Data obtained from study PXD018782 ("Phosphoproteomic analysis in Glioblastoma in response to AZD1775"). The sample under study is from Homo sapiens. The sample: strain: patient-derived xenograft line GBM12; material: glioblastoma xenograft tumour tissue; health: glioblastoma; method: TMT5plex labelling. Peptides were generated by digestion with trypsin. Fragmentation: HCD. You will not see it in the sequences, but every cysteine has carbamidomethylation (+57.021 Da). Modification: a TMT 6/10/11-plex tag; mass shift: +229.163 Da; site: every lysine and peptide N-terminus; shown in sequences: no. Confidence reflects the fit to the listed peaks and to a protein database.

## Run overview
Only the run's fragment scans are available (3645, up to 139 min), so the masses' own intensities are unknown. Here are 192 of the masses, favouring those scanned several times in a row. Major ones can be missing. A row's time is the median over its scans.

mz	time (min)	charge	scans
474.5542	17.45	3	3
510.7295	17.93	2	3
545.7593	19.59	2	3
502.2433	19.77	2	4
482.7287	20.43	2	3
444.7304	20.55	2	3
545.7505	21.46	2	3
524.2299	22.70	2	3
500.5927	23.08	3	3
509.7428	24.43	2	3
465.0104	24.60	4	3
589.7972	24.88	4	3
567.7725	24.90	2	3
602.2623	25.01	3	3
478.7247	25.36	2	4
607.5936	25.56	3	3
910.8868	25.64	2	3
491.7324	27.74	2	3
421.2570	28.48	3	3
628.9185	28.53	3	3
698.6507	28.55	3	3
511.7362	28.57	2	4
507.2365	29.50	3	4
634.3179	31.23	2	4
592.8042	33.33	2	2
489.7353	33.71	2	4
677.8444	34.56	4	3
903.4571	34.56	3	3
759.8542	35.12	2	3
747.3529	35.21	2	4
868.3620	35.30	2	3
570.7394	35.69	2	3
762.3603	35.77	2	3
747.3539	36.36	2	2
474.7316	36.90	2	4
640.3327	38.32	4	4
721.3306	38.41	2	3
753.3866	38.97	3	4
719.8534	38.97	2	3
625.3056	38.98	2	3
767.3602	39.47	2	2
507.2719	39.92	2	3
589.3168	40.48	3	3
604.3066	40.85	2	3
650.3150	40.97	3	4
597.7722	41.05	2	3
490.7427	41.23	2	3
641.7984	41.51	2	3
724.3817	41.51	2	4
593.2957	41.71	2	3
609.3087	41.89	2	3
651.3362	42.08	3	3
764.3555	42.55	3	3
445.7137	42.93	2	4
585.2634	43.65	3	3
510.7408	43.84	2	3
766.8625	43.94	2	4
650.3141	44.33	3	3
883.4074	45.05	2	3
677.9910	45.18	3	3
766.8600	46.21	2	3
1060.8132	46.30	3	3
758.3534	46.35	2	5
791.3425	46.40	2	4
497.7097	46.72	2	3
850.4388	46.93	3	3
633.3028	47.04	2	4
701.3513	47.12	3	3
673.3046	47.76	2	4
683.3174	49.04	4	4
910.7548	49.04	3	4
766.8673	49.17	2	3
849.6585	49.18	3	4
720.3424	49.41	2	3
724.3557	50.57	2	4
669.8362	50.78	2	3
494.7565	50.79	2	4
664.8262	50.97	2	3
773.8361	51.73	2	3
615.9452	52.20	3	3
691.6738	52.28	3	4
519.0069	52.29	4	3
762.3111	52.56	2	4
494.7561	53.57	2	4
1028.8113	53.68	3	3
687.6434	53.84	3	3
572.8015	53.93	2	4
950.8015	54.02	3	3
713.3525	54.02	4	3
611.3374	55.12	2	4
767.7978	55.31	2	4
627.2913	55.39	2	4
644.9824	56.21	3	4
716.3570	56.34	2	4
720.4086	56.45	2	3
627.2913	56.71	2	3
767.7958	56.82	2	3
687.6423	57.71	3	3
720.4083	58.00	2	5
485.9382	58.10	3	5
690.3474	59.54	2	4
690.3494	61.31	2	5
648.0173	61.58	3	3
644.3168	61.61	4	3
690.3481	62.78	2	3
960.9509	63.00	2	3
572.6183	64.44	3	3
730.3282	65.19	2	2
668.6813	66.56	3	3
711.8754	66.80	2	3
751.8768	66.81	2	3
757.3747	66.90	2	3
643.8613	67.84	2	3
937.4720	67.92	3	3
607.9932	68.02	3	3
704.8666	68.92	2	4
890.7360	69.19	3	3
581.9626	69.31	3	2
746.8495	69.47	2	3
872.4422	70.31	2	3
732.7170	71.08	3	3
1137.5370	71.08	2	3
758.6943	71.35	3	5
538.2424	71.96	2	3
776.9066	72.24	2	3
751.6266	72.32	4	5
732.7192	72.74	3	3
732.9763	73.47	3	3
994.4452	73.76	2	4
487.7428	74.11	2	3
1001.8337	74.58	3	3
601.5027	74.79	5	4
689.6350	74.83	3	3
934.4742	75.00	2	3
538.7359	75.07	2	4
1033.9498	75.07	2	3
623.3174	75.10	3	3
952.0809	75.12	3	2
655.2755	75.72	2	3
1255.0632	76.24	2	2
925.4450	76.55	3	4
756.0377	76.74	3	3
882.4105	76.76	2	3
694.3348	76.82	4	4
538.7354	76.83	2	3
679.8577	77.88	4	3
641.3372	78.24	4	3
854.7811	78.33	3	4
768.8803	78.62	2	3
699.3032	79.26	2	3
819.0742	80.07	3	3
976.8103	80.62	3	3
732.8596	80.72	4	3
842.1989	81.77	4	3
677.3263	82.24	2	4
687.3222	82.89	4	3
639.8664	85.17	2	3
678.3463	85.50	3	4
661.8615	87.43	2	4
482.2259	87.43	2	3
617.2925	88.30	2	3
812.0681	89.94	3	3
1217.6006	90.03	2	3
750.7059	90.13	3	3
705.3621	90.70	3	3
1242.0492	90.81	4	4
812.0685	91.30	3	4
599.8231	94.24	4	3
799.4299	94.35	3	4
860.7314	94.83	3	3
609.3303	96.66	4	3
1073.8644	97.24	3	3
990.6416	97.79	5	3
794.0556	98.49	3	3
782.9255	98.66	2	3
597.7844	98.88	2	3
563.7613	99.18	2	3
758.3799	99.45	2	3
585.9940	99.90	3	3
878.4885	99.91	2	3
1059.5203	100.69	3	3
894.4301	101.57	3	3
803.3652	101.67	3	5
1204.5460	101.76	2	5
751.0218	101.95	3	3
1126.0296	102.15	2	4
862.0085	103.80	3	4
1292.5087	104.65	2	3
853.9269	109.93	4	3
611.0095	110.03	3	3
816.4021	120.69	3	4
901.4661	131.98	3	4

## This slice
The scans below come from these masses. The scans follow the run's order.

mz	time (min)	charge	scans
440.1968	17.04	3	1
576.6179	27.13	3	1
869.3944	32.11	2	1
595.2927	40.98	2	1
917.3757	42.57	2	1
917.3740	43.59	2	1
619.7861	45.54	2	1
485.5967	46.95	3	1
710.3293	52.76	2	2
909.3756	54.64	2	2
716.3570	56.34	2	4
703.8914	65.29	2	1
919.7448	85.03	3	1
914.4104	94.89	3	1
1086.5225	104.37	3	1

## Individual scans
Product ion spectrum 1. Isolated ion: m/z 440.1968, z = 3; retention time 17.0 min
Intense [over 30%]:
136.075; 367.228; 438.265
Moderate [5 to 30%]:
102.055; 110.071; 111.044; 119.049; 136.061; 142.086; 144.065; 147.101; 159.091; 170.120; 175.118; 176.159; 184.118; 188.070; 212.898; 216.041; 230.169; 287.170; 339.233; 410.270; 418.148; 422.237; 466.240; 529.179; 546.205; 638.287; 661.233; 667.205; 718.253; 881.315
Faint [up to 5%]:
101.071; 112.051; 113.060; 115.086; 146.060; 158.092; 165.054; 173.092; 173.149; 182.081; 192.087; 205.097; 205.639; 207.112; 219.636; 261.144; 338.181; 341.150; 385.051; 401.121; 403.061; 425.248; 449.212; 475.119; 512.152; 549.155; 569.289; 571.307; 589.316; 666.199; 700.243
Peak assignments: 175.118 -> y1; 418.148 -> y2; 546.205 -> y3; 661.233 -> y4; 718.253 -> y5; 881.315 -> y6; 367.228 -> b1; 184.118 -> b1^2; 438.265 -> b2; 219.636 -> b2^2; 158.092 -> y1-NH3; 401.121 -> y2-NH3; 529.179 -> y3-NH3; 700.243 -> y5-H2O; 339.233 -> a1; 410.270 -> a2; 101.071 -> imm. Q; 110.071 -> imm. H; 136.075 -> imm. Y; 216.041 -> imm. Y(ph); 230.169 -> whole tag
Match: HAYGDQY[Phospho]R
How sure: near certain

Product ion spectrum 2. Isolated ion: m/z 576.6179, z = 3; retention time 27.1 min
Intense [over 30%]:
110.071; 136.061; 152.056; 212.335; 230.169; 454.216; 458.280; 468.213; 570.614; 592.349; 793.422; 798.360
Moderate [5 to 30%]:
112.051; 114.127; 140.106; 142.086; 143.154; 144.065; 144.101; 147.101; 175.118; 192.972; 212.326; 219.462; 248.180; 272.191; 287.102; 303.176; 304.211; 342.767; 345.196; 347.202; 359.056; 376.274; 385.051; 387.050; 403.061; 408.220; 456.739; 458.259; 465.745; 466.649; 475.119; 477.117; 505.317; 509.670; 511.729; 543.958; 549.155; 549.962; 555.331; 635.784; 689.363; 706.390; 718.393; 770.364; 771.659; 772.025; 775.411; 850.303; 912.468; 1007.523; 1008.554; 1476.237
Peak assignments: 376.274 -> y1; 505.317 -> y2; 592.349 -> y3; 706.390 -> y4; 793.422 -> y5; 465.745 -> y6^2; 635.784 -> y8^2; 345.196 -> b1; 458.280 -> b2; 555.331 -> b3; 798.360 -> b4; 468.213 -> b5^2; 511.729 -> b6^2; 689.363 -> y4-NH3; 775.411 -> y5-H2O; 912.468 -> y6-H2O; 456.739 -> y6-H2O^2; 770.364 -> a4; 543.958 -> parent-H3PO4^3; 570.614 -> parent-H2O^3; 110.071 -> imm. H; 230.169 -> whole tag
Match: DLPY[Phospho]HSNSEK
How sure: near certain

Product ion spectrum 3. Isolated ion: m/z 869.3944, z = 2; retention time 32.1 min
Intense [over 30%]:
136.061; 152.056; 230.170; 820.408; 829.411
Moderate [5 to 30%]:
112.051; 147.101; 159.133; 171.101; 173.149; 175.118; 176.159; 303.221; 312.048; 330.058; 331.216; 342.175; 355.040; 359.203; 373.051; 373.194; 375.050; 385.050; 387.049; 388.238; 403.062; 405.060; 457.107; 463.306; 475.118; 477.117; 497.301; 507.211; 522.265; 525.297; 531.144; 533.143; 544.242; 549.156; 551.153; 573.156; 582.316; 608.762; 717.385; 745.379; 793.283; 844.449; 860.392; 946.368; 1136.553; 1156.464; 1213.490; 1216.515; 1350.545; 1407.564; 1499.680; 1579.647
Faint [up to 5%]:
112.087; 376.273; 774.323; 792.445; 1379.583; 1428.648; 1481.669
Peak assignments: 175.118 -> y1; 359.203 -> y3; 522.265 -> y4; 1156.464 -> y8; 1213.490 -> y9; 1350.545 -> y10; 1407.564 -> y11; 331.216 -> b1; 388.238 -> b2; 525.297 -> b3; 582.316 -> b4; 745.379 -> b5; 844.449 -> b6; 544.242 -> b7^2; 1216.515 -> b8; 608.762 -> b8^2; 1379.583 -> b9; 342.175 -> y3-NH3; 303.221 -> a1; 497.301 -> a3; 717.385 -> a5; 820.408 -> parent-H3PO4^2; 860.392 -> parent-H2O^2; 112.087 -> imm. R-NH3; 230.170 -> whole tag
Match: TGHGYVY[Phospho]EYPSR
How sure: near certain

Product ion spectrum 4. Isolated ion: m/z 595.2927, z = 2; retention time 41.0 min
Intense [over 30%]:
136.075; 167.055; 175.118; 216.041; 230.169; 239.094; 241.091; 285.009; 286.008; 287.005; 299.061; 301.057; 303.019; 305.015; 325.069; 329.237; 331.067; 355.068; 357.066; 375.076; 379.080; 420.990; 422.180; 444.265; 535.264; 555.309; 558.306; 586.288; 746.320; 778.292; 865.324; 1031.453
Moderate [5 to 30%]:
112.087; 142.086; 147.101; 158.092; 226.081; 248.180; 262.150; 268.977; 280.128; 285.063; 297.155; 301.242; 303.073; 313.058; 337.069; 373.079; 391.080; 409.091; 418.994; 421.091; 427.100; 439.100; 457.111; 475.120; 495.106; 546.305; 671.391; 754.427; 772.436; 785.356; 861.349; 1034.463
Peak assignments: 175.118 -> y1; 746.320 -> y5; 861.349 -> y6; 329.237 -> b1; 444.265 -> b2; 558.306 -> b3; 671.391 -> b4; 772.436 -> b5; 158.092 -> y1-NH3; 754.427 -> b5-H2O; 301.242 -> a1; 546.305 -> parent-H3PO4^2; 586.288 -> parent-H2O^2; 112.087 -> imm. R-NH3; 136.075 -> imm. Y; 216.041 -> imm. Y(ph); 230.169 -> whole tag
Match: VDNLTY[Phospho]R
How sure: near certain

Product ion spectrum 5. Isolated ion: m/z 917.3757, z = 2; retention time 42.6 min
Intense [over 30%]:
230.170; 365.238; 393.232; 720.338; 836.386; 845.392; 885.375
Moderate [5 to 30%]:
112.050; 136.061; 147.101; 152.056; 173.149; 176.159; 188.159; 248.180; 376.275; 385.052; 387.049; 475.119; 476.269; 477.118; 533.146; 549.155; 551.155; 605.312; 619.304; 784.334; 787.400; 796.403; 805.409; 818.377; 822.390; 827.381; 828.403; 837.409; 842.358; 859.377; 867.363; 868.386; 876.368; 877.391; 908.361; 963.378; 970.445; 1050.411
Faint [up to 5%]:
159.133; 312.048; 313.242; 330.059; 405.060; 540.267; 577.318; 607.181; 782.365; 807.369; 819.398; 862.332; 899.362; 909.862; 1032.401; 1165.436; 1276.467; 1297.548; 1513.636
Peak assignments: 376.275 -> y1; 619.304 -> y2; 862.332 -> y3; 963.378 -> y4; 1050.411 -> y5; 1165.436 -> y6; 393.232 -> b1; 540.267 -> b2; 784.334 -> b4; 1032.401 -> y5-H2O; 1276.467 -> y7-H2O; 476.269 -> b2-CH4SO; 605.312 -> b3-CH4SO; 720.338 -> b4-CH4SO; 807.369 -> b5-CH4SO; 365.238 -> a1; 868.386 -> parent-H3PO4^2; 885.375 -> parent-CH4SO^2; 908.361 -> parent-H2O^2; 230.170 -> whole tag
Match: YM[Oxidation]EDSTY[Phospho]Y[Phospho]K
How sure: near certain

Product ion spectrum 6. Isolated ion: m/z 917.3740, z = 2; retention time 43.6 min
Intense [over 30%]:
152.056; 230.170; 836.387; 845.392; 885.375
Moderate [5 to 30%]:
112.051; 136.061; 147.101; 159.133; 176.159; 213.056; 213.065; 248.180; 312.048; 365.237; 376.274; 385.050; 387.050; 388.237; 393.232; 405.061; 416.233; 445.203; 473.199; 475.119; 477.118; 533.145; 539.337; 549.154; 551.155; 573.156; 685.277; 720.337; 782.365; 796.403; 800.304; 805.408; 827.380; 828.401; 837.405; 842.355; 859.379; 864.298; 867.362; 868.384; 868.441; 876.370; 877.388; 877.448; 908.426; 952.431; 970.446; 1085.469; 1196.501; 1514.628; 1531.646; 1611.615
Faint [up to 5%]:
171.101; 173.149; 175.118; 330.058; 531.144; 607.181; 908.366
Peak assignments: 376.274 -> y1; 539.337 -> y2; 782.365 -> y3; 970.446 -> y5; 1085.469 -> y6; 473.199 -> b1; 864.298 -> b4; 952.431 -> y5-H2O; 1196.501 -> y7-H2O; 685.277 -> b3-CH4SO; 800.304 -> b4-CH4SO; 445.203 -> a1; 868.384 -> parent-H3PO4^2; 885.375 -> parent-CH4SO^2; 908.366 -> parent-H2O^2; 230.170 -> whole tag
Match: Y[Phospho]M[Oxidation]EDSTY[Phospho]YK
How sure: near certain

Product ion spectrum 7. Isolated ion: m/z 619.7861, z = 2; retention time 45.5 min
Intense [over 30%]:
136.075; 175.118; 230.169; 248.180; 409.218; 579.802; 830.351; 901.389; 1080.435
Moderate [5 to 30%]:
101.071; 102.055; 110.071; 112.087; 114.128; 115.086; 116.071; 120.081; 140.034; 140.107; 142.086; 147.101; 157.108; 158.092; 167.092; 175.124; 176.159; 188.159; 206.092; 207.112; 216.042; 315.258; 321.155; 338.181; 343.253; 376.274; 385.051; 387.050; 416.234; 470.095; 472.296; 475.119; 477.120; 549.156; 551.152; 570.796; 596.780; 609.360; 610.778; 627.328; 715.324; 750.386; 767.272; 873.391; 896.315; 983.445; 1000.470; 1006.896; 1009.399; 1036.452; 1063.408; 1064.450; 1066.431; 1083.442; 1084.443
Peak assignments: 175.118 -> y1; 338.181 -> y2; 409.218 -> y3; 767.272 -> y5; 896.315 -> y6; 343.253 -> b1; 472.296 -> b2; 715.324 -> b3; 830.351 -> b4; 901.389 -> b5; 1064.450 -> b6; 157.108 -> y1-H2O; 158.092 -> y1-NH3; 321.155 -> y2-NH3; 315.258 -> a1; 873.391 -> a5; 1036.452 -> a6; 570.796 -> parent-H3PO4^2; 610.778 -> parent-H2O^2; 102.055 -> imm. E; 112.087 -> imm. R-NH3; 136.075 -> imm. Y; 216.042 -> imm. Y(ph); 230.169 -> whole tag
Match: IEY[Phospho]DAYR
How sure: toss-up
Other contenders: LEY[Phospho]DAYR - toss-up

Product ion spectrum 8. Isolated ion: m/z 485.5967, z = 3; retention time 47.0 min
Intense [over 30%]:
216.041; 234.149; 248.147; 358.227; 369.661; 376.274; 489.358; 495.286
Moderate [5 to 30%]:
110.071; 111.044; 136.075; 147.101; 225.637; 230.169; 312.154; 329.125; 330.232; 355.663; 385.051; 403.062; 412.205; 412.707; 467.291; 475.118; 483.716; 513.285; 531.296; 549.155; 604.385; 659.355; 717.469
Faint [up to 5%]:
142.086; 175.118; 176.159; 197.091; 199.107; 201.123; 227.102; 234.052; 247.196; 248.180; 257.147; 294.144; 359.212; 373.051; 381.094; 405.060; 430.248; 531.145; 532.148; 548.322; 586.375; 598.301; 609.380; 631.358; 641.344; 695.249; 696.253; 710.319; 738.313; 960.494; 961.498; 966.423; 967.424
Peak assignments: 376.274 -> y1; 489.358 -> y2; 604.385 -> y3; 717.469 -> y4; 960.494 -> y5; 358.227 -> b1; 495.286 -> b2; 248.147 -> b2^2; 738.313 -> b3; 369.661 -> b3^2; 966.423 -> b5; 483.716 -> b5^2; 586.375 -> y3-H2O; 330.232 -> a1; 467.291 -> a2; 710.319 -> a3; 381.094 -> int HY[Phospho]; 110.071 -> imm. H; 136.075 -> imm. Y; 216.041 -> imm. Y(ph); 230.169 -> whole tag; 961.498 -> y5 isotope; 967.424 -> b5 isotope
Match: QHY[Phospho]IDLK
How sure: near certain

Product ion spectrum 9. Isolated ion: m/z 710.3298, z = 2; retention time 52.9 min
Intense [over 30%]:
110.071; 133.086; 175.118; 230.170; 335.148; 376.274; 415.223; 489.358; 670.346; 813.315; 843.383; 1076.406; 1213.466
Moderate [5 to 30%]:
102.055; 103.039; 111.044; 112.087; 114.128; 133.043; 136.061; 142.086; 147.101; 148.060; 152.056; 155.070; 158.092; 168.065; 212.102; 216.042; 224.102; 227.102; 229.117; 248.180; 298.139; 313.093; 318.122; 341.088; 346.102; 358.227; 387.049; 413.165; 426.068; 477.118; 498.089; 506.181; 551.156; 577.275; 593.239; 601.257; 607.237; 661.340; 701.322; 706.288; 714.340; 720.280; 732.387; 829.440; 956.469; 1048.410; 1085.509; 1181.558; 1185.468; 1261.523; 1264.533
Peak assignments: 175.118 -> y1; 335.148 -> y2; 577.275 -> y4; 358.227 -> b1; 601.257 -> b2; 714.340 -> b3; 843.383 -> b4; 956.469 -> b5; 1085.509 -> b6; 158.092 -> y1-NH3; 318.122 -> y2-NH3; 661.340 -> parent-H3PO4^2; 701.322 -> parent-H2O^2; 102.055 -> imm. E; 112.087 -> imm. R-NH3; 133.043 -> imm. C(cam); 216.042 -> imm. Y(ph); 230.170 -> whole tag
Match: QY[Phospho]LELECR
How sure: near certain

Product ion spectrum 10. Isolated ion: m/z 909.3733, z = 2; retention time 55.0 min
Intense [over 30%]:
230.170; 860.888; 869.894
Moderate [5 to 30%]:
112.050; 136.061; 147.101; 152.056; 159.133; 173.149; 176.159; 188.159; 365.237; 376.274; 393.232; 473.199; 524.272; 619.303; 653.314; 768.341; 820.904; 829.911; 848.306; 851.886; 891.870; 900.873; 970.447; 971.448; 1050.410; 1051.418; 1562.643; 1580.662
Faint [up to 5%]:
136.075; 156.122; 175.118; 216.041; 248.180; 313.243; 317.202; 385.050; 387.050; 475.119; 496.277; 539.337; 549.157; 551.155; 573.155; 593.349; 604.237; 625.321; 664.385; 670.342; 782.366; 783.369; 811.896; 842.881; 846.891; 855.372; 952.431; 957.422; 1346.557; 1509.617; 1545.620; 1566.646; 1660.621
Compared with scan 5, this peptide measures about 16.00 Da lighter. The peaks in common include scan 5's b1, y1, y2 and y5. Moved by the same mass: that scan's b2 to 524.272, b4 to 768.341.
Peak assignments: 376.274 -> y1; 619.303 -> y2; 782.366 -> y3; 1050.410 -> y5; 393.232 -> b1; 524.272 -> b2; 653.314 -> b3; 768.341 -> b4; 855.372 -> b5; 952.431 -> y5-H3PO4; 365.237 -> a1; 496.277 -> a2; 625.321 -> a3; 136.075 -> imm. Y; 216.041 -> imm. Y(ph); 230.170 -> whole tag; 1051.418 -> y5 isotope
Match: YMEDST[Phospho]YY[Phospho]K
How sure: toss-up
Other contenders: YMEDST[Phospho]Y[Phospho]YK - long shot

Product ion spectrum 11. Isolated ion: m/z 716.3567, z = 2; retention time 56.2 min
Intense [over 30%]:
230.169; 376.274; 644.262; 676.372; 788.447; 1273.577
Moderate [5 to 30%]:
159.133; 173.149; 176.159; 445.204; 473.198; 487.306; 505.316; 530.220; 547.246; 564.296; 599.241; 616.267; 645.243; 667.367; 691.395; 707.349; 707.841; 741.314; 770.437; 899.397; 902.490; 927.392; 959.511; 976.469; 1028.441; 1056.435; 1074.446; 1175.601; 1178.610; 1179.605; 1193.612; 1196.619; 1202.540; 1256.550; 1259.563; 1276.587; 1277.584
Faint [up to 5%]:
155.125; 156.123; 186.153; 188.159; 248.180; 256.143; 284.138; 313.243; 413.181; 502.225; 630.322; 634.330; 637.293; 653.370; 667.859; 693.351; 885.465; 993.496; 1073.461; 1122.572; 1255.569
Peak assignments: 376.274 -> y1; 505.316 -> y2; 691.395 -> y3; 788.447 -> y4; 902.490 -> y5; 959.511 -> y6; 473.198 -> b1; 530.220 -> b2; 644.262 -> b3; 741.314 -> b4; 927.392 -> b5; 1056.435 -> b6; 487.306 -> y2-H2O; 770.437 -> y4-H2O; 885.465 -> y5-NH3; 445.204 -> a1; 502.225 -> a2; 616.267 -> a3; 899.397 -> a5; 1028.441 -> a6; 667.367 -> parent-H3PO4^2; 707.349 -> parent-H2O^2; 707.841 -> parent-NH3^2; 256.143 -> int PW-CO; 284.138 -> int PW; 413.181 -> int PWE; 230.169 -> whole tag
Match: Y[Phospho]GNPWEK
How sure: near certain

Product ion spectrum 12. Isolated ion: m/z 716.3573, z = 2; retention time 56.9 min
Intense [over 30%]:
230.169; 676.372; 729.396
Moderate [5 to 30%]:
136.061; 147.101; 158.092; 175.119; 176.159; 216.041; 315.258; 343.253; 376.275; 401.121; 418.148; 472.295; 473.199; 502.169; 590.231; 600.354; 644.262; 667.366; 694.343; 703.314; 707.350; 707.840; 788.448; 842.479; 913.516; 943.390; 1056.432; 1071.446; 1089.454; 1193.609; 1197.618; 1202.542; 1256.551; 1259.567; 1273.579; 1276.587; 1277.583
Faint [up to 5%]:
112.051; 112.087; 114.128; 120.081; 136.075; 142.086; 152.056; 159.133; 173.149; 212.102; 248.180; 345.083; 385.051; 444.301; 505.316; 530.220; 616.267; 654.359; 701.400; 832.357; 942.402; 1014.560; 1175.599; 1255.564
Peak assignments: 175.119 -> y1; 418.148 -> y2; 590.231 -> y4; 703.314 -> y5; 832.357 -> y6; 1089.454 -> y8; 343.253 -> b1; 472.295 -> b2; 600.354 -> b3; 729.396 -> b4; 842.479 -> b5; 913.516 -> b6; 1014.560 -> b7; 158.092 -> y1-NH3; 401.121 -> y2-NH3; 502.169 -> y3-NH3; 942.402 -> y7-H2O; 943.390 -> y7-NH3; 1071.446 -> y8-H2O; 315.258 -> a1; 444.301 -> a2; 701.400 -> a4; 667.366 -> parent-H3PO4^2; 707.350 -> parent-H2O^2; 707.840 -> parent-NH3^2; 112.087 -> imm. R-NH3; 136.075 -> imm. Y; 216.041 -> imm. Y(ph); 230.169 -> whole tag
Match: LEQEIATY[Phospho]R
How sure: near certain

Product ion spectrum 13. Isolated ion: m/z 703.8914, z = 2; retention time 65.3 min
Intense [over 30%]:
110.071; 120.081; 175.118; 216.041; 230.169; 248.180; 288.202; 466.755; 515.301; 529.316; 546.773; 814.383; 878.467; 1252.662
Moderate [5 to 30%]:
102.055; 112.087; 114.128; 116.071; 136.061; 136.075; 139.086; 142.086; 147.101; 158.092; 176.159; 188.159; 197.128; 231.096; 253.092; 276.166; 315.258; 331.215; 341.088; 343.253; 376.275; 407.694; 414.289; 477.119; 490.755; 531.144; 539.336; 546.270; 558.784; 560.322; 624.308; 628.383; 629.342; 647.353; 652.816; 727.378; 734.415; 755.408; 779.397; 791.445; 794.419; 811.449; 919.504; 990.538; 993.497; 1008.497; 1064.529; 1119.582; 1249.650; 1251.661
Peak assignments: 175.118 -> y1; 288.202 -> y2; 779.397 -> y6; 878.467 -> y7; 993.497 -> y8; 1064.529 -> y9; 343.253 -> b1; 414.289 -> b2; 529.316 -> b3; 628.383 -> b4; 791.445 -> b5; 919.504 -> b6; 990.538 -> b7; 1119.582 -> b8; 158.092 -> y1-NH3; 315.258 -> a1; 102.055 -> imm. E; 112.087 -> imm. R-NH3; 136.075 -> imm. Y; 230.169 -> whole tag
Match: LADVYQAELR
How sure: near certain

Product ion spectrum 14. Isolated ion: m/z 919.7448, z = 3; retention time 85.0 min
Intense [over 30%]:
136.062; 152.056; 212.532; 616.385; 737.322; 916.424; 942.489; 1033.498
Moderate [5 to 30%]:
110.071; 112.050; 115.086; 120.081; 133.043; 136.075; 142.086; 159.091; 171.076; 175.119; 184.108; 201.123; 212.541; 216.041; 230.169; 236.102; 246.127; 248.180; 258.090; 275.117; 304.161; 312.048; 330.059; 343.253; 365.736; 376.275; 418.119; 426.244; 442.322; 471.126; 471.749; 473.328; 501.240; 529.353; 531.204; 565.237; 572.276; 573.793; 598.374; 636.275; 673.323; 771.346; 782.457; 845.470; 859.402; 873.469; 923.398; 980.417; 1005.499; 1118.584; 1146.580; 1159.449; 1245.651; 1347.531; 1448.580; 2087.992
Peak assignments: 175.119 -> y1; 304.161 -> y2; 565.237 -> y4; 636.275 -> y5; 737.322 -> y6; 923.398 -> y7; 980.417 -> y8; 343.253 -> b1; 442.322 -> b2; 529.353 -> b3; 616.385 -> b4; 873.469 -> b6; 1033.498 -> b7; 1146.580 -> b8; 1245.651 -> b9; 501.240 -> y4-CH4SO; 572.276 -> y5-CH4SO; 673.323 -> y6-CH4SO; 859.402 -> y7-CH4SO; 916.424 -> y8-CH4SO; 1159.449 -> y9-CH4SO; 1347.531 -> y11-CH4SO; 1448.580 -> y12-CH4SO; 598.374 -> b4-H2O; 845.470 -> a6; 1005.499 -> a7; 1118.584 -> a8; 418.119 -> int PCC; 531.204 -> int PCCI; 133.043 -> imm. C(cam); 136.075 -> imm. Y; 159.091 -> imm. W; 216.041 -> imm. Y(ph); 230.169 -> whole tag
Match: LVSSPCCIVTSTY[Phospho]GWTANM[Oxidation]ER
How sure: likely
Other contenders: LVSSPCCIVTS[Phospho]TYGWTANM[Oxidation]ER - long shot; LVSSPCCIVTST[Phospho]YGWTANM[Oxidation]ER - long shot; LVSSPCCIVT[Phospho]STYGWTANM[Oxidation]ER - long shot

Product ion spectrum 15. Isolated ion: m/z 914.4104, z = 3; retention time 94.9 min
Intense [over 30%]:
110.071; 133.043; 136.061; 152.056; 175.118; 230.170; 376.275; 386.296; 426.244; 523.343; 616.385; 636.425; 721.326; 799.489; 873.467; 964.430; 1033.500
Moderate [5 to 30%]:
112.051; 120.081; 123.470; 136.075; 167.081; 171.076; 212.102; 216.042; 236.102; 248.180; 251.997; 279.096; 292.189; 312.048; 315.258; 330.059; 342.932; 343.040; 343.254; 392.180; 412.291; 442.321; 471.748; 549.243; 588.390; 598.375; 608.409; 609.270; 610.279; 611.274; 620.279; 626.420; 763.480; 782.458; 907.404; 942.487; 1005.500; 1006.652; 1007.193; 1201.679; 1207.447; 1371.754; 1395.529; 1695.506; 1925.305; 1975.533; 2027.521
Peak assignments: 175.118 -> y1; 549.243 -> y4; 620.279 -> y5; 721.326 -> y6; 907.404 -> y7; 964.430 -> y8; 1207.447 -> y9; 1395.529 -> y11; 343.254 -> b1; 442.321 -> b2; 616.385 -> b4; 873.467 -> b6; 1033.500 -> b7; 598.375 -> b4-H2O; 315.258 -> a1; 588.390 -> a4; 1005.500 -> a7; 133.043 -> imm. C(cam); 136.075 -> imm. Y; 216.042 -> imm. Y(ph); 230.170 -> whole tag
Match: LVSSPCCIVTSTY[Phospho]GWTANMER
How sure: near certain

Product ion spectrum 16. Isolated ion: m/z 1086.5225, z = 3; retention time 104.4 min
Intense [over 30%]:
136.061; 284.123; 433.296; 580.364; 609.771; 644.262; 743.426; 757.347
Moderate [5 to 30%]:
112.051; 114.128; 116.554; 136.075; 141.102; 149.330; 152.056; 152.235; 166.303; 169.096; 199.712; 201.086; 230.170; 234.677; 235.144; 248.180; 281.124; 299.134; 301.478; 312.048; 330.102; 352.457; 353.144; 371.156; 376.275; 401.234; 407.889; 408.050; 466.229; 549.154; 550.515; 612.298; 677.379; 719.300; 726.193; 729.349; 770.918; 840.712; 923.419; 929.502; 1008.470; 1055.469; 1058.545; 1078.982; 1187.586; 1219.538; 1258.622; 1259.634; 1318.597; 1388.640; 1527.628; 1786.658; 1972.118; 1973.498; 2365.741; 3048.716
Peak assignments: 376.275 -> y1; 433.296 -> y2; 580.364 -> y3; 743.426 -> y4; 929.502 -> y5; 1058.545 -> y6; 1187.586 -> y7; 1258.622 -> y8; 401.234 -> b2; 644.262 -> b3; 757.347 -> b4; 1055.469 -> b7; 1388.640 -> b10; 923.419 -> b6-H2O; 729.349 -> a4; 141.102 -> int AP-CO; 169.096 -> int AP; 201.086 -> int AE; 281.124 -> int PSN-H2O; 284.123 -> int PAD; 299.134 -> int PSN; 371.156 -> int PADS; 612.298 -> int PADSIQ; 136.075 -> imm. Y; 230.170 -> whole tag; 1259.634 -> y8 isotope
Match: NGY[Phospho]IPSNYVAPADSIQAEEWYFGK
How sure: near certain

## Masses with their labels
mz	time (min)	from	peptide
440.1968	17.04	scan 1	HAYGDQY[Phospho]R
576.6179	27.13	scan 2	DLPY[Phospho]HSNSEK
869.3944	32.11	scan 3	TGHGYVY[Phospho]EYPSR
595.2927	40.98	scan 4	VDNLTY[Phospho]R
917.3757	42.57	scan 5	YM[Oxidation]EDSTY[Phospho]Y[Phospho]K
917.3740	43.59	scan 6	Y[Phospho]M[Oxidation]EDSTY[Phospho]YK
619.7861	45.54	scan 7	IEY[Phospho]DAYR (I or L uncertain)
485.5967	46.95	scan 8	QHY[Phospho]IDLK
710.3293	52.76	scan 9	QY[Phospho]LELECR
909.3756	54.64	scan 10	YMEDST[Phospho]YY[Phospho]K (site uncertain)
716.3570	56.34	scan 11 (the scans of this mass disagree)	Y[Phospho]GNPWEK
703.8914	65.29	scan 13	LADVYQAELR
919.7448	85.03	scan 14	LVSSPCCIVTSTY[Phospho]GWTANM[Oxidation]ER (site uncertain)
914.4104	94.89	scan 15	LVSSPCCIVTSTY[Phospho]GWTANMER
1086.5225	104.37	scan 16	NGY[Phospho]IPSNYVAPADSIQAEEWYFGK